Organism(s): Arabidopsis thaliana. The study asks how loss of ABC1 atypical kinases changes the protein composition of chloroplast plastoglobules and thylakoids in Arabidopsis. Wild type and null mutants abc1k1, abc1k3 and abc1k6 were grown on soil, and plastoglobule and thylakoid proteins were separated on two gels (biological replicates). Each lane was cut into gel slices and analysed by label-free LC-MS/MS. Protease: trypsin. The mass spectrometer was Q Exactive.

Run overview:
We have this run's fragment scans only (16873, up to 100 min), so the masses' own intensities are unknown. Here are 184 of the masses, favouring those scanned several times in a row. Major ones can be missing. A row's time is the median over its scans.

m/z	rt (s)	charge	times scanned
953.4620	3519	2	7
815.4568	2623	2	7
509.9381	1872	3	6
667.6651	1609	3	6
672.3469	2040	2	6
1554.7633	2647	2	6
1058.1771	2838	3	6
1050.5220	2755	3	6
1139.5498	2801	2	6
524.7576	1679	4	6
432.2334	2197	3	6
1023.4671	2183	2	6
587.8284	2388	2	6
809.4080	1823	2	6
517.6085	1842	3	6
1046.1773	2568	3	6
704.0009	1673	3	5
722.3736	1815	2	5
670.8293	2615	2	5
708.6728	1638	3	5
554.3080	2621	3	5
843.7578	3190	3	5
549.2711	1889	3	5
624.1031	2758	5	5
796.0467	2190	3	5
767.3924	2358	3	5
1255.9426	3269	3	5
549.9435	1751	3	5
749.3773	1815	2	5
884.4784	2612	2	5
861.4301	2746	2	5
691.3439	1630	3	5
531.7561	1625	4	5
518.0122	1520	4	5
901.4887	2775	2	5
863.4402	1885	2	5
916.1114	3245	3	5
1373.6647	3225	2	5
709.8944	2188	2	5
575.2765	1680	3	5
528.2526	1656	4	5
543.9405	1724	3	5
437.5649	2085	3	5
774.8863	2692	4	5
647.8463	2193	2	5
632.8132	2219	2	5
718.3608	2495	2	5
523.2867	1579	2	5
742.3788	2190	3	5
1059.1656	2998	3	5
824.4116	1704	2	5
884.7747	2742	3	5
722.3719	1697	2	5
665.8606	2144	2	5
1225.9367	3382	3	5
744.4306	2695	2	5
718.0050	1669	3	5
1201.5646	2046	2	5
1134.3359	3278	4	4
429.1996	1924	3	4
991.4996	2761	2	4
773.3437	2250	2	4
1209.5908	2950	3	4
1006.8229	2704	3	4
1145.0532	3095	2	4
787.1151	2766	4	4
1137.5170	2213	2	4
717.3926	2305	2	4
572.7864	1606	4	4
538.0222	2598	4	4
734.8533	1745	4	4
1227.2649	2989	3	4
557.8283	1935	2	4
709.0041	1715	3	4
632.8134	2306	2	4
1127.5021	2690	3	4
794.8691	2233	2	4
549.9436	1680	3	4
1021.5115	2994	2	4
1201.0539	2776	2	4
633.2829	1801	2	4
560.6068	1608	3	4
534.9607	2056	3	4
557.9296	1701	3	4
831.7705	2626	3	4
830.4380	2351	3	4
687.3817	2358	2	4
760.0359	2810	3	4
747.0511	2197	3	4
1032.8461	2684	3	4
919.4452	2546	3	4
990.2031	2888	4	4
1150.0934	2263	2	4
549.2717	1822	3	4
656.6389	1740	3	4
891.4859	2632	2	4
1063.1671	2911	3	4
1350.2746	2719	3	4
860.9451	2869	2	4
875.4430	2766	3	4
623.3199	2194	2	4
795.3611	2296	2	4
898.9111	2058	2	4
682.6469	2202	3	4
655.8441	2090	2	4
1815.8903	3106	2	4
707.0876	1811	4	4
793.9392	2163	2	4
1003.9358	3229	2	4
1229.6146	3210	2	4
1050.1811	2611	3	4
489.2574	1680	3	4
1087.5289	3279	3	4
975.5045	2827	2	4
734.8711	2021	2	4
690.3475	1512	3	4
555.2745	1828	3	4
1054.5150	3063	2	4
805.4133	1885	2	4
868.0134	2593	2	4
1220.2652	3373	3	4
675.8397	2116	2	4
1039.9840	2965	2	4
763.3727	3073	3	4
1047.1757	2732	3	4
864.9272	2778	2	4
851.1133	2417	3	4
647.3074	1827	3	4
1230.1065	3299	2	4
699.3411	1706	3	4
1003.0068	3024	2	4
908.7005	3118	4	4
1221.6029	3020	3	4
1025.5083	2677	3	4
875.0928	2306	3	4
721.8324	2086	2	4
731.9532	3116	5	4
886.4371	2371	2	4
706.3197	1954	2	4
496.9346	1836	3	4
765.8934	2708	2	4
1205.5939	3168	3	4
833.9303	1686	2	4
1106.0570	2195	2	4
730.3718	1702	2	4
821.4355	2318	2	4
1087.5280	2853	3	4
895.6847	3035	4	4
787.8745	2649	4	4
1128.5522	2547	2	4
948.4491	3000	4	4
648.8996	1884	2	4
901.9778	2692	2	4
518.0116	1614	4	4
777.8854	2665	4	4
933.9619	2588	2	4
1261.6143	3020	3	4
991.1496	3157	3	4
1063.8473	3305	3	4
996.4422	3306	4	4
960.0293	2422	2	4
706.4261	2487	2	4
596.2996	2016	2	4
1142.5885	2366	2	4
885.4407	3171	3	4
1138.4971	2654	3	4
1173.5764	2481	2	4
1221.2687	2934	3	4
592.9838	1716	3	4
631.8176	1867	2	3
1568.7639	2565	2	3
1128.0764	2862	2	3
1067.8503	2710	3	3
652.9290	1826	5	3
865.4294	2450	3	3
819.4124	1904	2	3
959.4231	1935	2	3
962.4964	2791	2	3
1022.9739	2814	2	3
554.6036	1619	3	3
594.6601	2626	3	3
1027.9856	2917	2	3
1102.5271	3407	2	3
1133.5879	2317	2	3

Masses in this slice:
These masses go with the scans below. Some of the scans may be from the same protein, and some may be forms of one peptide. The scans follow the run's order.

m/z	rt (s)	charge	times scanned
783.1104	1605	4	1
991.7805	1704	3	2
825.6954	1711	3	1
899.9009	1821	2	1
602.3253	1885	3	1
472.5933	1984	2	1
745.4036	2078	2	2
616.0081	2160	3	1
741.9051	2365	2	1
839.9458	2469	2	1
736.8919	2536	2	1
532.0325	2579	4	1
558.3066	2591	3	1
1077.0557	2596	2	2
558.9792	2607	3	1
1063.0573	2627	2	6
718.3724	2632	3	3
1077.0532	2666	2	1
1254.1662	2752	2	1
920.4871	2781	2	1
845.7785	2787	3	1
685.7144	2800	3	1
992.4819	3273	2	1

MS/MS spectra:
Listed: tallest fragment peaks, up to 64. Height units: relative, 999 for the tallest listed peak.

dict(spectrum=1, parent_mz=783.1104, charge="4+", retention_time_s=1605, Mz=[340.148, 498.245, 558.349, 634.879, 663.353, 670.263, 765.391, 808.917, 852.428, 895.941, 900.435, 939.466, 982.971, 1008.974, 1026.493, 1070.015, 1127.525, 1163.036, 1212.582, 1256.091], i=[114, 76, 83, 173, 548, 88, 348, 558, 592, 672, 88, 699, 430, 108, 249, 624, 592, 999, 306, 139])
Plausible peptides:
- EVESSSSVADSSSSSSSGFPESPNKDINRR 90%
From: Thioredoxin-like protein HCF164, chloroplastic (HCF164, O23166)
Ion assignments:
y4	558.349
y11²⁺	663.353
y13²⁺	765.391
y14²⁺	808.917
y15²⁺	852.428
y16²⁺	895.941
y17²⁺	939.466
y18²⁺	982.971
y19²⁺	1026.493
y20²⁺	1070.015
y21²⁺	1127.525
y22²⁺	1163.036
y23²⁺	1212.582
y24²⁺	1256.091
b3-H2O	340.148

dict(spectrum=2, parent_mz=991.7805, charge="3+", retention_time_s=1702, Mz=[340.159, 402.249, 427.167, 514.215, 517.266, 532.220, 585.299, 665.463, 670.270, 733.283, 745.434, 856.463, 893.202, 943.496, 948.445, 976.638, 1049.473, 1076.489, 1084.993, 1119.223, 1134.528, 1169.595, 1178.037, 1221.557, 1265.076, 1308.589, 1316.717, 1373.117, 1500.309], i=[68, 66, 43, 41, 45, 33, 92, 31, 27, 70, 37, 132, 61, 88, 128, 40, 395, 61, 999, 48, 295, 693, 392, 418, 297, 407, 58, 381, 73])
Relative to scan 1, this peptide measures about 156.09 Da lighter. Shifted by that mass, divided by the ion's charge: that scan's y4 to 402.249 (y3 here), y11²⁺ to 585.299 (y10²⁺ here), y19²⁺ to 948.445 (y18²⁺ here), y21²⁺ to 1049.473 (y20²⁺ here), y22²⁺ to 1084.993 (y21²⁺ here).
Plausible peptides:
- EVESSSSVADSSSSSSSGFPESPNKDINR 99%
From: Thioredoxin-like protein HCF164, chloroplastic (HCF164, O23166)
Ion assignments:
y3	402.249
y4	517.266
y7	856.463
y8	943.496
y10	1169.595
y10²⁺	585.299
y18²⁺	948.445
y20²⁺	1049.473
y21²⁺	1084.993
y22²⁺	1134.528
y23²⁺	1178.037
y24²⁺	1221.557
y25²⁺	1265.076
y26²⁺	1308.589
y27²⁺	1373.117
b5	532.220
y21-NH3²⁺	1076.489
b5-H2O	514.215

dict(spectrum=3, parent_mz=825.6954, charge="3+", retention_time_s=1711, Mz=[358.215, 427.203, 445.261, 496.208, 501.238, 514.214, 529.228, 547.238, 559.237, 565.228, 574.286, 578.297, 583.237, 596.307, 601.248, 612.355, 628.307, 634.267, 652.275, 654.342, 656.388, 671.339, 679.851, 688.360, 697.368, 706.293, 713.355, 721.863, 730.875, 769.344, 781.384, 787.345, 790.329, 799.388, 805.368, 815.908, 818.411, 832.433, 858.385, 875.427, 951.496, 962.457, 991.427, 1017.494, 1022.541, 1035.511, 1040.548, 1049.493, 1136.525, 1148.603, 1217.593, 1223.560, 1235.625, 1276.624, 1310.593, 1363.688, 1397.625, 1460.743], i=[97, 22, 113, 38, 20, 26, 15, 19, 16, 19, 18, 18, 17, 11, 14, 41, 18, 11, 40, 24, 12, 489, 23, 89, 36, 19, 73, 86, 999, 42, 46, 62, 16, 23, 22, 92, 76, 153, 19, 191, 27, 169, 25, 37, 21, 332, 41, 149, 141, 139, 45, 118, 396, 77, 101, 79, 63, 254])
Plausible peptides:
- EVESSSSVADSSSSSSSGFPESPNK 99%
From: Thioredoxin-like protein HCF164, chloroplastic (HCF164, O23166)
Ion assignments:
y5	574.286
y6	671.339
y7	818.411
y8	875.427
y9	962.457
y10	1049.493
y11	1136.525
y12	1223.560
y13	1310.593
y14	1397.625
b7	706.293
b8	805.368
b10	991.427
b5-H2O	514.214
b6-H2O	601.248
b8-H2O	787.345
b9-H2O	858.385

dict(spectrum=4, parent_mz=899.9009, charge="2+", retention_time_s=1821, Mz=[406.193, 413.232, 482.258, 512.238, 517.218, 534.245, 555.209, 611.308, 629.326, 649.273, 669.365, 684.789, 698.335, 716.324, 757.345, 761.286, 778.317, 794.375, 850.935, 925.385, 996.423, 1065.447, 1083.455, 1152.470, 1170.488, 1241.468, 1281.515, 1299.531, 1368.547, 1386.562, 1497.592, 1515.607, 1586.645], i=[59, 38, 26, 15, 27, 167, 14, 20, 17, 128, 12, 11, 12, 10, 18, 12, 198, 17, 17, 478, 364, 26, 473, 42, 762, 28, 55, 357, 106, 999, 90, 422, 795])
Plausible peptides:
- VLAESESSAFEDQC[Carbamidomethyl]GR[Methyl] 85%
From: Beta carbonic anhydrase 2, chloroplastic (BCA2, P42737)
Ion assignments:
y4	534.245
y5	649.273
y6	778.317
y7	925.385
y8	996.423
y9	1083.455
y10	1170.488
y11	1299.531
y12	1386.562
y13	1515.607
y14	1586.645
y4-NH3	517.218
y6-NH3	761.286
y9-H2O	1065.447
y10-H2O	1152.470
y11-H2O	1281.515
y12-H2O	1368.547
y13-H2O	1497.592
b5-H2O	482.258
b6-H2O	611.308
b7-H2O	698.335

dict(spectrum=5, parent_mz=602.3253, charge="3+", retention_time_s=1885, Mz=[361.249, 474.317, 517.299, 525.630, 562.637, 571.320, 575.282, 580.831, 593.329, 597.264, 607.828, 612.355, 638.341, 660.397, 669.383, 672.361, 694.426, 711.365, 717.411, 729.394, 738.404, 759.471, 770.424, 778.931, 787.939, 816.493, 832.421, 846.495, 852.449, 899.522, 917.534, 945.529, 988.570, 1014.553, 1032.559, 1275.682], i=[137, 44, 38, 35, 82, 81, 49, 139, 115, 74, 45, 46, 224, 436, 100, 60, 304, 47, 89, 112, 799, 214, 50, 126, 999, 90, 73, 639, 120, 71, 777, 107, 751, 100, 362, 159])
Plausible peptides:
- TEVSIDKSEVDKLVDK 99%
From: Transmembrane protein, putative (DUF2358) (At1g65230, Q8L604)
Ion assignments:
y6	717.411
y7	816.493
y8	945.529
y9	1032.559
y10²⁺	580.831
y11	1275.682
y11²⁺	638.341
y13²⁺	738.404
y14²⁺	787.939
y14³⁺	525.630
y15²⁺	852.449
y9-H2O	1014.553
y13-H2O²⁺	729.394
y14-H2O²⁺	778.931

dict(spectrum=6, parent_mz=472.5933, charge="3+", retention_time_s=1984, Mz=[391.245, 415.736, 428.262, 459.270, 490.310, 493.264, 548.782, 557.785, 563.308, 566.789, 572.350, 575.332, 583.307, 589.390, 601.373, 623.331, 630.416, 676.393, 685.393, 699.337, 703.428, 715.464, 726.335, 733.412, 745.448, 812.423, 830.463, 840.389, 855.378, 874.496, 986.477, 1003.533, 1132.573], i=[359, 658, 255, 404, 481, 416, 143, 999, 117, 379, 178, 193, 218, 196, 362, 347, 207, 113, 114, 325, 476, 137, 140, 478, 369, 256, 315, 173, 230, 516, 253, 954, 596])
Plausible peptides:
- GLIEEEDEKLLK 99%
From: Photosystem I assembly factor PSA3, chloroplastic (PSA3, Q9M3C6)
Ion assignments:
y5	630.416
y6	745.448
y7	874.496
y8	1003.533
y9	1132.573
y9²⁺	566.789
y10²⁺	623.331
y8-H2O²⁺	493.264
y9-H2O²⁺	557.785

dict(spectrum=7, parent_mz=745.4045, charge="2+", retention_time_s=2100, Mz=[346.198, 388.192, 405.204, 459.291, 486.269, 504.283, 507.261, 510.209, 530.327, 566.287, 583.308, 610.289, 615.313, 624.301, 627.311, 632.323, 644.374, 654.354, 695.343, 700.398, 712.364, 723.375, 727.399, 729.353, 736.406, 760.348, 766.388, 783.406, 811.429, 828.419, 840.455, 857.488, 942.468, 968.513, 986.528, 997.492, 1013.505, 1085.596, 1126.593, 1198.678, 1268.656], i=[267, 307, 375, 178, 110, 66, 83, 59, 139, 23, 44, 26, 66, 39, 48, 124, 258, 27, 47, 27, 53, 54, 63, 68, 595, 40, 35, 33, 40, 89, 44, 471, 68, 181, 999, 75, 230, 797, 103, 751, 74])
Plausible peptides:
- QYLVENVNALAAGK 99%
From: Thioredoxin-like protein HCF164, chloroplastic (HCF164, O23166)
Ion assignments:
y5	459.291
y6	530.327
y7	644.374
y9	857.488
y10	986.528
y11	1085.596
y12	1198.678
b4	504.283
y9-NH3	840.455
y10-H2O	968.513
b3-NH3	388.192
b4-H2O	486.269
b5-H2O	615.313
b6-H2O	729.353
b7-H2O	828.419
b8-H2O	942.468
b9-H2O	1013.505
b10-H2O	1126.593
b12-H2O	1268.656
prec-H2O²⁺	736.406

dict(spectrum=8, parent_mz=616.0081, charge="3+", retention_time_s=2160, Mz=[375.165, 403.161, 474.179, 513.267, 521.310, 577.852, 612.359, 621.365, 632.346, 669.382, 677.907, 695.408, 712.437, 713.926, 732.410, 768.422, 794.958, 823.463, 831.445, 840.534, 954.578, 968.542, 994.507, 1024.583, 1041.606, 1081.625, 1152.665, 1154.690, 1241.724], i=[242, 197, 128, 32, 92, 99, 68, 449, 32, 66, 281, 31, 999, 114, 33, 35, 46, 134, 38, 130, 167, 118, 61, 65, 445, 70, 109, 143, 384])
Plausible peptides:
- EAGYAISLSNKPLLDVR 99%
From: Rhodanese-like domain-containing protein 11, chloroplastic (STR11, Q0WWT7)
Ion assignments:
y6	712.437
y7	840.534
y8	954.578
y9	1041.606
y9²⁺	521.310
y10	1154.690
y10²⁺	577.852
y11	1241.724
y11²⁺	621.365
y12²⁺	677.907
y14²⁺	794.958
y15²⁺	823.463
y6-NH3	695.408
y9-NH3	1024.583
y11-H2O²⁺	612.359
b4-H2O	403.161

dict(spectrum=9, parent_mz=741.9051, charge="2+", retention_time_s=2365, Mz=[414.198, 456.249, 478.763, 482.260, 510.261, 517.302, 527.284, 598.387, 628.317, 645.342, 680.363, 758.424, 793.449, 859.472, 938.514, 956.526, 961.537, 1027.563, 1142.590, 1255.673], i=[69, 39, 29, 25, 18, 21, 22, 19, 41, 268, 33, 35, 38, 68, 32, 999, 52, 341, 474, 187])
Plausible peptides:
- LNIDAPTIPMELR 99%
From: Photosystem I assembly factor PSA3, chloroplastic (PSA3, Q9M3C6)
Ion assignments:
y5	645.342
y6	758.424
y7	859.472
y8	956.526
y8²⁺	478.763
y9	1027.563
y10	1142.590
y11	1255.673
b4	456.249
b5	527.284
y5-NH3	628.317
y8-H2O	938.514
b5-NH3	510.261
int. NIDA	414.198

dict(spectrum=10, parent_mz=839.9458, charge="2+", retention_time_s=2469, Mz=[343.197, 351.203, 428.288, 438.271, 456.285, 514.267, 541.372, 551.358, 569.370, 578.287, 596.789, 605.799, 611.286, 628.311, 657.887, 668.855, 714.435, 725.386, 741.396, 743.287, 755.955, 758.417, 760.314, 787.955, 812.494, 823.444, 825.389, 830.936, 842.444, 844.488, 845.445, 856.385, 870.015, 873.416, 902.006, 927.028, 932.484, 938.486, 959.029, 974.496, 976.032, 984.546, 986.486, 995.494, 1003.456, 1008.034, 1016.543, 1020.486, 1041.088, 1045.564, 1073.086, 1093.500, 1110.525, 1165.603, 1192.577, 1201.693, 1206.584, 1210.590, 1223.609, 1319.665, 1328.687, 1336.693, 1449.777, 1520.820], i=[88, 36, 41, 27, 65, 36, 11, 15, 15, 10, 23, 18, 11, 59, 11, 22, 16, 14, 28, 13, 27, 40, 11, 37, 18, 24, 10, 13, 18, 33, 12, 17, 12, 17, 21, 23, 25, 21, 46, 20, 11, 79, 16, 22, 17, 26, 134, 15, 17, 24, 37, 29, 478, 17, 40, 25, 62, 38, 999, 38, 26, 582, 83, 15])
Plausible peptides:
- TQLLSEYGQVLWNK 90%
From: Transcription elongation factor SPT6-like (At1g63210, Q9CAM1)
Ion assignments:
y10	1223.609
y11	1336.693
y11²⁺	668.855
y12	1449.777
y12²⁺	725.386
b3	343.197
b4	456.285
b9	1020.486
y10-NH3	1206.584
y11-NH3	1319.665
b4-H2O	438.271
b9-NH3	1003.456
a4	428.288
prec-H2O²⁺	830.936

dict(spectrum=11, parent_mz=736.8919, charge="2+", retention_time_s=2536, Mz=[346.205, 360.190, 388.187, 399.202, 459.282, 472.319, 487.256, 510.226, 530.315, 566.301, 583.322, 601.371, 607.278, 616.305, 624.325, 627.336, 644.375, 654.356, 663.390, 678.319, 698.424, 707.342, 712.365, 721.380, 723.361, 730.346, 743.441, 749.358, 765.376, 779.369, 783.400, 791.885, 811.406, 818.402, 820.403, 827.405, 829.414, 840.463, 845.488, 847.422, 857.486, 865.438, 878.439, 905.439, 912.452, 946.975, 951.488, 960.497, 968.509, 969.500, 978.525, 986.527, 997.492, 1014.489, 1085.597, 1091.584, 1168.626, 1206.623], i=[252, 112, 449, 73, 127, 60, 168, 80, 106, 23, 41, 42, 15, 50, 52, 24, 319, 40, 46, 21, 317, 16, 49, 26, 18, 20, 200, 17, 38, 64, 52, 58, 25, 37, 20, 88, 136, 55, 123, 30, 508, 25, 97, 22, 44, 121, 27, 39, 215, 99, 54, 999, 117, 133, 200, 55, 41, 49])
Compared with scan 7, the neutral mass is about 17.03 Da lighter. Shared peaks include that scan's y7, y9, y10 and y11. Shifted by that mass: that scan's b4 to 487.256.
Plausible peptides:
- [Gln->pyro-Glu]-QYLVENVNALAAGK 99%
From: Thioredoxin-like protein HCF164, chloroplastic (HCF164, O23166)
Ion assignments:
y4	346.205
y7	644.375
y8	743.441
y9	857.486
y10	986.527
y11	1085.597
b3	388.187
b4	487.256
b5	616.305
b6	730.346
b7	829.414
b9	1014.489
y9-NH3	840.463
y10-H2O	968.509
y10-NH3	969.500
b7-H2O	811.406
a3	360.190
int. NVNA	399.202

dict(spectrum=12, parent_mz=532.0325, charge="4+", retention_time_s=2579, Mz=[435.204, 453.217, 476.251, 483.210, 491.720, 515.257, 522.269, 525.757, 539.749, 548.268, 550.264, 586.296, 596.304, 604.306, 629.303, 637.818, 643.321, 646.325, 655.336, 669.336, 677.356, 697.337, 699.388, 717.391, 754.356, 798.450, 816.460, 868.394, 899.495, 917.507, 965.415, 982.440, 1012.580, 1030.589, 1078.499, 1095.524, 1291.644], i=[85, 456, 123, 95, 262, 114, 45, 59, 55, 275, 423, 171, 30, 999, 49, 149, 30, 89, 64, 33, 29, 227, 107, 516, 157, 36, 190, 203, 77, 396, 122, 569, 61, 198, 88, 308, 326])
Plausible peptides:
- HLSDPFGNNLLTVIAGTAER 99%
From: Chlorophyll a-b binding protein CP26, chloroplastic (LHCB5, Q9XF89)
Ion assignments:
y4	476.251
y6	604.306
y7	717.391
y8	816.460
y9	917.507
y10	1030.589
b4	453.217
b5	550.264
b6	697.337
b7	754.356
b8	868.394
b9	982.440
b9²⁺	491.720
b10	1095.524
b10²⁺	548.268
b12²⁺	655.336
y5-H2O	515.257
y6-H2O	586.296
y7-H2O	699.388
y8-H2O	798.450
y9-H2O	899.495
y10-H2O	1012.580
b4-H2O	435.204
b9-NH3	965.415
b9-NH3²⁺	483.210
b10-NH3	1078.499
b10-NH3²⁺	539.749
b11-NH3²⁺	596.304
b12-H2O	1291.644
b12-H2O²⁺	646.325
a5	522.269
a6	669.336
int. PFGNNL	643.321

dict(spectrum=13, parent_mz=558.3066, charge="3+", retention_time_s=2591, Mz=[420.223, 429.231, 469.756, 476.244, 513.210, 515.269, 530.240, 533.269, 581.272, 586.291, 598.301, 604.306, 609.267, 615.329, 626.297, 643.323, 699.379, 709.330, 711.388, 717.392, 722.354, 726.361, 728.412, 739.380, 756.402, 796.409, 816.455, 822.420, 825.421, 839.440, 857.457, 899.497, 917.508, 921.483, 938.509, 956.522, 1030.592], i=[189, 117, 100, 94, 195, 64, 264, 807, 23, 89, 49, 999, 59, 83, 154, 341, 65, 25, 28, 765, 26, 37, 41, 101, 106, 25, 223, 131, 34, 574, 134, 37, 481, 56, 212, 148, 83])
Compared with scan 12, this peptide measures about 452.20 Da lighter. Recurring here: scan 12's y4, y6, y7, y8, y9 and y10. Shifted by that mass: scan 12's b9 to 530.240 (b5 here), b10 to 643.323 (b6 here).
Plausible peptides:
- PFGNNLLTVIAGTAER 99%
From: Chlorophyll a-b binding protein CP26, chloroplastic (LHCB5, Q9XF89)
Ion assignments:
y4	476.244
y5	533.269
y6	604.306
y7	717.392
y8	816.455
y9	917.508
y10	1030.592
b5	530.240
b6	643.323
b7	756.402
b8	857.457
b9	956.522
y6-H2O	586.291
y7-H2O	699.379
y9-H2O	899.497
b5-NH3	513.210
b6-NH3	626.297
b7-NH3	739.380
b8-H2O	839.440
b9-H2O	938.509
a6	615.329
a7	728.412

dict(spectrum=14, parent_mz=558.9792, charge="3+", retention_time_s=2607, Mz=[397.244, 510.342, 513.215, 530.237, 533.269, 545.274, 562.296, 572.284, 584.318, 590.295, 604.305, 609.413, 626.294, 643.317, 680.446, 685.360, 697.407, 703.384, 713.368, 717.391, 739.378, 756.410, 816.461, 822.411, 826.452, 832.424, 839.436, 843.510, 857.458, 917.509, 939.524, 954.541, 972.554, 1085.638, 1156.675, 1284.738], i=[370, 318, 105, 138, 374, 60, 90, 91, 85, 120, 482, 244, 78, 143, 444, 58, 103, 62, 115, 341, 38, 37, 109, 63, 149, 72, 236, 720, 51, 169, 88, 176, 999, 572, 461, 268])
Plausible peptides:
- YAGVGAAIEYAVLHLK 99%
From: Beta carbonic anhydrase 2, chloroplastic (BCA2, P42737)
Ion assignments:
y4	510.342
y5	609.413
y6	680.446
y7	843.510
y8	972.554
y9	1085.638
y10	1156.675
y12	1284.738
b7	590.295
b8	703.384
b9	832.424
y8-H2O	954.541
b7-H2O	572.284
a7	562.296

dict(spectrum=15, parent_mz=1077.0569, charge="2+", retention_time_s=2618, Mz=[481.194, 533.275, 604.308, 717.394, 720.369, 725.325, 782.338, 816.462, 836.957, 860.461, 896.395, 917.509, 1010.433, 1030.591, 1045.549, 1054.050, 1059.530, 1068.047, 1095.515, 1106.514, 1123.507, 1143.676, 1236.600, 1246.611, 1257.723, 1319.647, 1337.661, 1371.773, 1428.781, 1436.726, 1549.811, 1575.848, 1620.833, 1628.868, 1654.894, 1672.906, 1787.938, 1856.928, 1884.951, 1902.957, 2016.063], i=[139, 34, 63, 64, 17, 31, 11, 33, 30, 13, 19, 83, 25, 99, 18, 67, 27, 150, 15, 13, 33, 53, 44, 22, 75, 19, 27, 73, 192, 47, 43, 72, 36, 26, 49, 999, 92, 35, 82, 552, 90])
Compared with scan 12, the neutral mass is about 28.00 Da heavier. Recurring here: scan 12's y6, y7, y8, y9 and y10. Moved by the same mass: scan 12's b6 to 725.325, b7 to 782.338, b8 to 896.395, b9 to 1010.433, b10 to 1123.507.
Plausible peptides:
- HLS[Formyl]DPFGNNLLTVIAGTAER 90%
From: Chlorophyll a-b binding protein CP26, chloroplastic (LHCB5, Q9XF89)
Ion assignments:
y5	533.275
y6	604.308
y7	717.394
y8	816.462
y9	917.509
y10	1030.591
y11	1143.676
y12	1257.723
y13	1371.773
y14	1428.781
y15	1575.848
y16	1672.906
y16²⁺	836.957
y17	1787.938
y18	1902.957
y19	2016.063
b6	725.325
b7	782.338
b8	896.395
b9	1010.433
b10	1123.507
b11	1236.600
b12	1337.661
b13	1436.726
b14	1549.811
b15	1620.833
y16-H2O	1654.894
y18-H2O	1884.951
b12-H2O	1319.647
prec-H2O²⁺	1068.047

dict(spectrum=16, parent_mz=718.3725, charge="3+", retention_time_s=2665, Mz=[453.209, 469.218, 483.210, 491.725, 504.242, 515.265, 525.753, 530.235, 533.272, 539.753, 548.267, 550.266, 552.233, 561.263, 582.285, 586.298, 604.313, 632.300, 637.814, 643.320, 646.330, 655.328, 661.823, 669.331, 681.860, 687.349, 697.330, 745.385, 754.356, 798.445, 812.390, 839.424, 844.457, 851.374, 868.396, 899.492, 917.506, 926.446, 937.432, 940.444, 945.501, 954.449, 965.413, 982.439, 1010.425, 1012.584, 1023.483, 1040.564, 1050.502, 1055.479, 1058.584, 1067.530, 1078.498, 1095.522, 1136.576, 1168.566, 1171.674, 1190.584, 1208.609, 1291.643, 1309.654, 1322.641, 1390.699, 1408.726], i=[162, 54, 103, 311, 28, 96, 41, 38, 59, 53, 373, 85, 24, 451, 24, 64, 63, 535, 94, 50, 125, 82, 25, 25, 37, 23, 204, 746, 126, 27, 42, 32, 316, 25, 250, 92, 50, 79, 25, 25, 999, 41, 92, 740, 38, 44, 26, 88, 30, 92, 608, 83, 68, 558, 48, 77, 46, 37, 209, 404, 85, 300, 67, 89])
Against scan 12, the neutral mass is about 27.99 Da heavier. The peaks in common include that scan's b6, b7, b8, b9, b9²⁺, b10, b10²⁺ and b12²⁺. Shifted by that mass: that scan's y4 to 504.242, y6 to 632.300, y7 to 745.385, y8 to 844.457, y9 to 945.501.
Plausible peptides:
- HLSDPFGNNLLTVIAGT[Formyl]AER 85%
From: Chlorophyll a-b binding protein CP26, chloroplastic (LHCB5, Q9XF89)
Ion assignments:
y4	504.242
y5	561.263
y6	632.300
y7	745.385
y8	844.457
y9	945.501
y10	1058.584
y11	1171.674
b4	453.209
b5	550.266
b6	697.330
b7	754.356
b8	868.396
b9	982.439
b9²⁺	491.725
b10	1095.522
b10²⁺	548.267
b11	1208.609
b12	1309.654
b12²⁺	655.328
b13	1408.726
b8-NH3	851.374
b9-NH3	965.413
b9-NH3²⁺	483.210
b10-NH3	1078.498
b10-NH3²⁺	539.753
b12-H2O	1291.643
b12-H2O²⁺	646.330
a6	669.331
a9	954.449
a10	1067.530
int. PFGNN	530.235
int. PFGNNL	643.320

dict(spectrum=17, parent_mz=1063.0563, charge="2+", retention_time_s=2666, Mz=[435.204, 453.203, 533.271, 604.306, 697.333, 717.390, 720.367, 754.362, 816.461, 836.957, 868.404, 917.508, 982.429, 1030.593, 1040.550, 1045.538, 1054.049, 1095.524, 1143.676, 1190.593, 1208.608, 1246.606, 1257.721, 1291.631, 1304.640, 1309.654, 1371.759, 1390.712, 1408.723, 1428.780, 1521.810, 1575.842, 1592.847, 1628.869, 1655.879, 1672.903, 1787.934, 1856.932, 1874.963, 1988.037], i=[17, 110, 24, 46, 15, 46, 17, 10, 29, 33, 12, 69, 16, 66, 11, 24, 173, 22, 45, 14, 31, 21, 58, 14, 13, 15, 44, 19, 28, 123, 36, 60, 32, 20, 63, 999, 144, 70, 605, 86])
The same neutral mass as scan 12, in a different charge state. The peaks in common include scan 12's b6, b8, b10, y6, y7, y8, y9 and y10.
Plausible peptides:
- HLSDPFGNNLLTVIAGTAER 99%
From: Chlorophyll a-b binding protein CP26, chloroplastic (LHCB5, Q9XF89)
Ion assignments:
y5	533.271
y6	604.306
y7	717.390
y8	816.461
y9	917.508
y10	1030.593
y11	1143.676
y12	1257.721
y13	1371.759
y14	1428.780
y15	1575.842
y16	1672.903
y16²⁺	836.957
y17	1787.934
y18	1874.963
y19	1988.037
b6	697.333
b8	868.404
b10	1095.524
b11	1208.608
b12	1309.654
b13	1408.723
b14	1521.810
b15	1592.847
y16-NH3	1655.879
b4-H2O	435.204
b11-H2O	1190.593
b13-H2O	1390.712
prec-H2O²⁺	1054.049

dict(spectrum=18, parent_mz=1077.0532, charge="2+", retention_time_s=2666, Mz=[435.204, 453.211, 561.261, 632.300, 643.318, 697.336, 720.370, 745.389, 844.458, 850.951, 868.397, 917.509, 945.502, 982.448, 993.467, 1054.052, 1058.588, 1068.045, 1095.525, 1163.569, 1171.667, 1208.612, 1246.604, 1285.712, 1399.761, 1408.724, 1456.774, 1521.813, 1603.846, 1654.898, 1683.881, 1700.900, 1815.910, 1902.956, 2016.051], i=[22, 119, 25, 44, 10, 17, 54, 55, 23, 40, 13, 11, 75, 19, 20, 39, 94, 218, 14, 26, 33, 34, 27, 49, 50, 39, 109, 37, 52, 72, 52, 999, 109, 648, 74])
Same neutral mass as scan 16, in a different charge state and at about the same time. Shared peaks include that scan's b13, y5, y6, y7, y8, y9, y10 and y11.
Plausible peptides:
- HLSDPFGNNLLTVIAGT[Formyl]AER 85%
From: Chlorophyll a-b binding protein CP26, chloroplastic (LHCB5, Q9XF89)
Ion assignments:
y5	561.261
y6	632.300
y7	745.389
y8	844.458
y9	945.502
y10	1058.588
y11	1171.667
y12	1285.712
y13	1399.761
y14	1456.774
y15	1603.846
y16	1700.900
y16²⁺	850.951
y17	1815.910
y18	1902.956
y19	2016.051
b4	453.211
b6	697.336
b8	868.397
b9	982.448
b10	1095.525
b11	1208.612
b13	1408.724
b14	1521.813
y14-NH3²⁺	720.370
y16-NH3	1683.881
b4-H2O	435.204
prec-H2O²⁺	1068.045
int. PFGNNL	643.318

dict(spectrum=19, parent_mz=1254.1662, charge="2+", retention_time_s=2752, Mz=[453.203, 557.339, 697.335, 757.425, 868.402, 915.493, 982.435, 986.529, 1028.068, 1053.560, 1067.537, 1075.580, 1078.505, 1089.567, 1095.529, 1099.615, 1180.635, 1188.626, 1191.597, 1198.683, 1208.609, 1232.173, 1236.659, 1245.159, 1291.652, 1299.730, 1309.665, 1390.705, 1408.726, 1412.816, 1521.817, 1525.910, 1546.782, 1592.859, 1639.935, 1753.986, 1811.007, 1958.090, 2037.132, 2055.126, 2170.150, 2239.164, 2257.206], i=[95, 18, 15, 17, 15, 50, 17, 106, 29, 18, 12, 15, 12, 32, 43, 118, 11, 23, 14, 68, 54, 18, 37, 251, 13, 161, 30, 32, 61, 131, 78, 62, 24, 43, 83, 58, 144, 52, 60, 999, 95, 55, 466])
Against scan 12, this peptide measures about 382.22 Da heavier. Shared peaks include that scan's b6, b8, b9 and b10. Shifted by that mass: that scan's y6 to 986.529 (y10 here), y7 to 1099.615 (y11 here), y8 to 1198.683 (y12 here), y9 to 1299.730 (y13 here), y10 to 1412.816 (y14 here).
Plausible peptides:
- HLSDPFGNNLLTVIAGTAERAPTL 99%
From: Chlorophyll a-b binding protein CP26, chloroplastic (LHCB5, Q9XF89)
Ion assignments:
y5	557.339
y7	757.425
y9	915.493
y10	986.529
y11	1099.615
y12	1198.683
y13	1299.730
y14	1412.816
y15	1525.910
y16	1639.935
y17	1753.986
y18	1811.007
y19	1958.090
y20	2055.126
y20²⁺	1028.068
y21	2170.150
y22	2257.206
b4	453.203
b6	697.335
b8	868.402
b9	982.435
b10	1095.529
b11	1208.609
b12	1309.665
b13	1408.726
b14	1521.817
b15	1592.859
b21²⁺	1089.567
b23²⁺	1188.626
y20-H2O	2037.132
y22-H2O	2239.164
b10-NH3	1078.505
b11-NH3	1191.597
b12-H2O	1291.652
b13-H2O	1390.705
a10	1067.537
prec-H2O²⁺	1245.159

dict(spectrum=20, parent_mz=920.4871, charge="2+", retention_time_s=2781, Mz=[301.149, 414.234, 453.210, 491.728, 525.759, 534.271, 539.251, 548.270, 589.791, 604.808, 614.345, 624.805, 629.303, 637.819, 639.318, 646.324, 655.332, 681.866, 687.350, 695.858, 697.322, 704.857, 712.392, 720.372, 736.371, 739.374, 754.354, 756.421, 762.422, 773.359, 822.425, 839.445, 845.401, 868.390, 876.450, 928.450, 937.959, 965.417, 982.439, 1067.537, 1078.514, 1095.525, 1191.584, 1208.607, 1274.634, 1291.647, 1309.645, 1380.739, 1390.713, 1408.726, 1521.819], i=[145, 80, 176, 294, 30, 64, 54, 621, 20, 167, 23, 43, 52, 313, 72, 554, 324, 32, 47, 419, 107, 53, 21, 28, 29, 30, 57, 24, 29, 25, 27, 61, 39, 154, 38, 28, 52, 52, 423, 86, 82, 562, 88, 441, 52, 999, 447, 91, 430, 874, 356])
Compared with scan 17, this peptide measures about 285.14 Da lighter. Shared peaks include that scan's b8, b10, b11, b12, b13 and b14.
Plausible peptides:
- HLSDPFGNNLLTVIAGTA 99%
From: Chlorophyll a-b binding protein CP26, chloroplastic (LHCB5, Q9XF89)
Ion assignments:
b4	453.210
b7	754.354
b8	868.390
b9	982.439
b9²⁺	491.728
b10	1095.525
b10²⁺	548.270
b11	1208.607
b11²⁺	604.808
b12	1309.645
b12²⁺	655.332
b13	1408.726
b13²⁺	704.857
b14	1521.819
y4-H2O	301.149
y5-H2O	414.234
y7-H2O	614.345
b9-NH3	965.417
b11-NH3	1191.584
b12-H2O	1291.647
b12-H2O²⁺	646.324
b13-H2O	1390.713
b13-H2O²⁺	695.858
a10	1067.537
a13	1380.739

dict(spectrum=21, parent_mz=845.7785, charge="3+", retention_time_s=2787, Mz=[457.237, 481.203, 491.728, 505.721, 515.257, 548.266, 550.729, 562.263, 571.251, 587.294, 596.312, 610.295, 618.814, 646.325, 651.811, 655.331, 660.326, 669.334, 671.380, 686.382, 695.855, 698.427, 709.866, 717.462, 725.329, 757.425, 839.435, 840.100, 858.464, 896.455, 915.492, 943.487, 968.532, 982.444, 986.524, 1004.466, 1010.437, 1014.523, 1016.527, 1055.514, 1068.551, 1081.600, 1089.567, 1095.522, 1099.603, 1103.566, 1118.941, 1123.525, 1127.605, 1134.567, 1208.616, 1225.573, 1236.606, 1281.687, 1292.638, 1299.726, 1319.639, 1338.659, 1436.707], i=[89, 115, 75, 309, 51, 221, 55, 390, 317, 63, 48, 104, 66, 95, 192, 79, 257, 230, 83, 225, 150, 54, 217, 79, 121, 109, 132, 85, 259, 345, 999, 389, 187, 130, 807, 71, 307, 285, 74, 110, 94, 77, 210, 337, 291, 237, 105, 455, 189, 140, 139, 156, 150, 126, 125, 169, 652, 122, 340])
Against scan 19, the neutral mass is about 28.00 Da heavier. The peaks in common include that scan's y7, y9, y10, y11 and y13. Shifted by that mass: scan 19's b4 to 481.203, b6 to 725.329, b9 to 1010.437, b10 to 1123.525, b11 to 1236.606.
Plausible peptides:
- HLS[Formyl]DPFGNNLLTVIAGTAERAPTL 75%
- [Formyl]-HLSDPFGNNLLTVIAGTAERAPTL 5%
From: Chlorophyll a-b binding protein CP26, chloroplastic (LHCB5, Q9XF89), if the peptide is right
Ion assignments, taking the likeliest candidate:
y6	686.382
y7	757.425
y8	858.464
y9	915.492
y10	986.524
y11	1099.603
y13	1299.726
b4	481.203
b6	725.329
b9	1010.437
b9²⁺	505.721
b10	1123.525
b10²⁺	562.263
b11	1236.606
b11²⁺	618.814
b12²⁺	669.334
b13	1436.707
b16²⁺	839.435
b21²⁺	1103.566
y10-H2O	968.532
y11-H2O	1081.600
y22-NH3²⁺	1134.567
b11-NH3²⁺	610.295
b12-H2O	1319.639
b12-H2O²⁺	660.326
b13-H2O²⁺	709.866
a9	982.444
a10	1095.522
a11	1208.616
prec-NH3³⁺	840.100

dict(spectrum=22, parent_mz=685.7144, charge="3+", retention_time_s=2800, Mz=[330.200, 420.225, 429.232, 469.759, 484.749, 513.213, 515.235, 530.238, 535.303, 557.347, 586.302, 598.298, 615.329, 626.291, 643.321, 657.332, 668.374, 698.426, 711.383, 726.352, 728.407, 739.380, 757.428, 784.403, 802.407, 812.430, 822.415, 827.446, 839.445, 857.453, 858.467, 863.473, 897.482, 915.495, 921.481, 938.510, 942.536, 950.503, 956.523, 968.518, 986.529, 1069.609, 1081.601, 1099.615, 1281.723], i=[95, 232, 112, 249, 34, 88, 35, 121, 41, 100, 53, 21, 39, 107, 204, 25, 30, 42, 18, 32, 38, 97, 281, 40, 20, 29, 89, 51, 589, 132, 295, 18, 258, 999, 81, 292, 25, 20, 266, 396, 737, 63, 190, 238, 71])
Compared with scan 13, the neutral mass is about 382.22 Da heavier. The peaks in common include scan 13's b5, b6, b8 and b9. Shifted by that mass: that scan's y4 to 858.467 (y8 here), y5 to 915.495 (y9 here), y6 to 986.529 (y10 here), y7 to 1099.615 (y11 here).
Plausible peptides:
- PFGNNLLTVIAGTAERAPTL 99%
From: Chlorophyll a-b binding protein CP26, chloroplastic (LHCB5, Q9XF89)
Ion assignments:
y3	330.200
y5	557.347
y7	757.428
y8	858.467
y9	915.495
y10	986.529
y11	1099.615
b5	530.238
b6	643.321
b8	857.453
b9	956.523
b10	1069.609
b17²⁺	863.473
y6-H2O	668.374
y9-H2O	897.482
y10-H2O	968.518
y11-H2O	1081.601
y13-H2O	1281.723
b5-NH3	513.213
b6-NH3	626.291
b7-NH3	739.380
b8-H2O	839.445
b9-H2O	938.510
a6	615.329

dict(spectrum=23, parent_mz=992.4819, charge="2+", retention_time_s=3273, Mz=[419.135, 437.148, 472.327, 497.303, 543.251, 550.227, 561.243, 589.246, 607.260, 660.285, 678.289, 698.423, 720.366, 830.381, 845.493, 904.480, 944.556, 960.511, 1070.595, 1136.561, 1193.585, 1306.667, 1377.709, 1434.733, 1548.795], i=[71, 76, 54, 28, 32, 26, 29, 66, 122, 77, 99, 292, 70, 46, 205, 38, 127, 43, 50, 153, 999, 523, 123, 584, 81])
Plausible peptides:
- VYEENRRVM[Oxidation]LEEADSK 60%
From: Putative 1-phosphatidylinositol-3-phosphate 5-kinase FAB1D (FAB1D, Q9XID0), if the peptide is right
Ion assignments:
y6	678.289
b9	1193.585
b10	1306.667
y6-H2O	660.285

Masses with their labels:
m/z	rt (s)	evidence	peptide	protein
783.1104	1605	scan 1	EVESSSSVADSSSSSSSGFPESPNKDINRR	HCF164
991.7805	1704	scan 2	EVESSSSVADSSSSSSSGFPESPNKDINR	HCF164
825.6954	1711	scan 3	EVESSSSVADSSSSSSSGFPESPNK	HCF164
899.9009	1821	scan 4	VLAESESSAFEDQC[Carbamidomethyl]GR[Methyl]	BCA2
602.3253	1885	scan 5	TEVSIDKSEVDKLVDK	Transmembrane protein, putative (DUF2358) (Q8L604)
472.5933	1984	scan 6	GLIEEEDEKLLK	PSA3
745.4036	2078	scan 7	QYLVENVNALAAGK	HCF164
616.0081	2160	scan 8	EAGYAISLSNKPLLDVR	STR11
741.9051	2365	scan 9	LNIDAPTIPMELR	PSA3
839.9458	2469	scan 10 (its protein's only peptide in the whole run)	TQLLSEYGQVLWNK	At1g63210 (rests on one peptide)
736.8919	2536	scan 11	[Gln->pyro-Glu]-QYLVENVNALAAGK	HCF164
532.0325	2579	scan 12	HLSDPFGNNLLTVIAGTAER	LHCB5
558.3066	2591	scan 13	PFGNNLLTVIAGTAER	LHCB5
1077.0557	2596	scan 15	HLS[Formyl]DPFGNNLLTVIAGTAER	LHCB5
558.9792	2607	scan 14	YAGVGAAIEYAVLHLK	BCA2
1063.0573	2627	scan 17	HLSDPFGNNLLTVIAGTAER	LHCB5
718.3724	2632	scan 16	HLSDPFGNNLLTVIAGT[Formyl]AER	LHCB5
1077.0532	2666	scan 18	HLSDPFGNNLLTVIAGT[Formyl]AER	LHCB5
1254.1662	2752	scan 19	HLSDPFGNNLLTVIAGTAERAPTL	LHCB5
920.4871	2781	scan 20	HLSDPFGNNLLTVIAGTA	LHCB5
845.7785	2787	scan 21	HLS[Formyl]DPFGNNLLTVIAGTAERAPTL (uncertain)	LHCB5, if the peptide is right
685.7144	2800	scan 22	PFGNNLLTVIAGTAERAPTL	LHCB5
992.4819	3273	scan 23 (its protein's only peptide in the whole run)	VYEENRRVM[Oxidation]LEEADSK (uncertain)	FAB1D, if the peptide is right (rests on one peptide)

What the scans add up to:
- Scans 1, 2, 3, 7 and 11: 4 peptides of Thioredoxin-like protein HCF164, chloroplastic (HCF164, O23166). These scans cover residues 68-97 and 218-231 of its 261 residues.
- Scans 4 and 14: 2 peptides of Beta carbonic anhydrase 2, chloroplastic (BCA2, P42737). These scans cover residues 198-213 and 259-274 of its 331 residues.
- Scans 6 and 9: 2 peptides of Photosystem I assembly factor PSA3, chloroplastic (PSA3, Q9M3C6). These scans cover residues 176-188 and 204-215 of its 277 residues.
- Scans 12, 13, 15, 16, 17, 18, 19, 20 and 22: 5 peptides of Chlorophyll a-b binding protein CP26, chloroplastic (LHCB5, Q9XF89). These scans cover residues 257-280 of its 280 residues. Scan 21 may belong here too.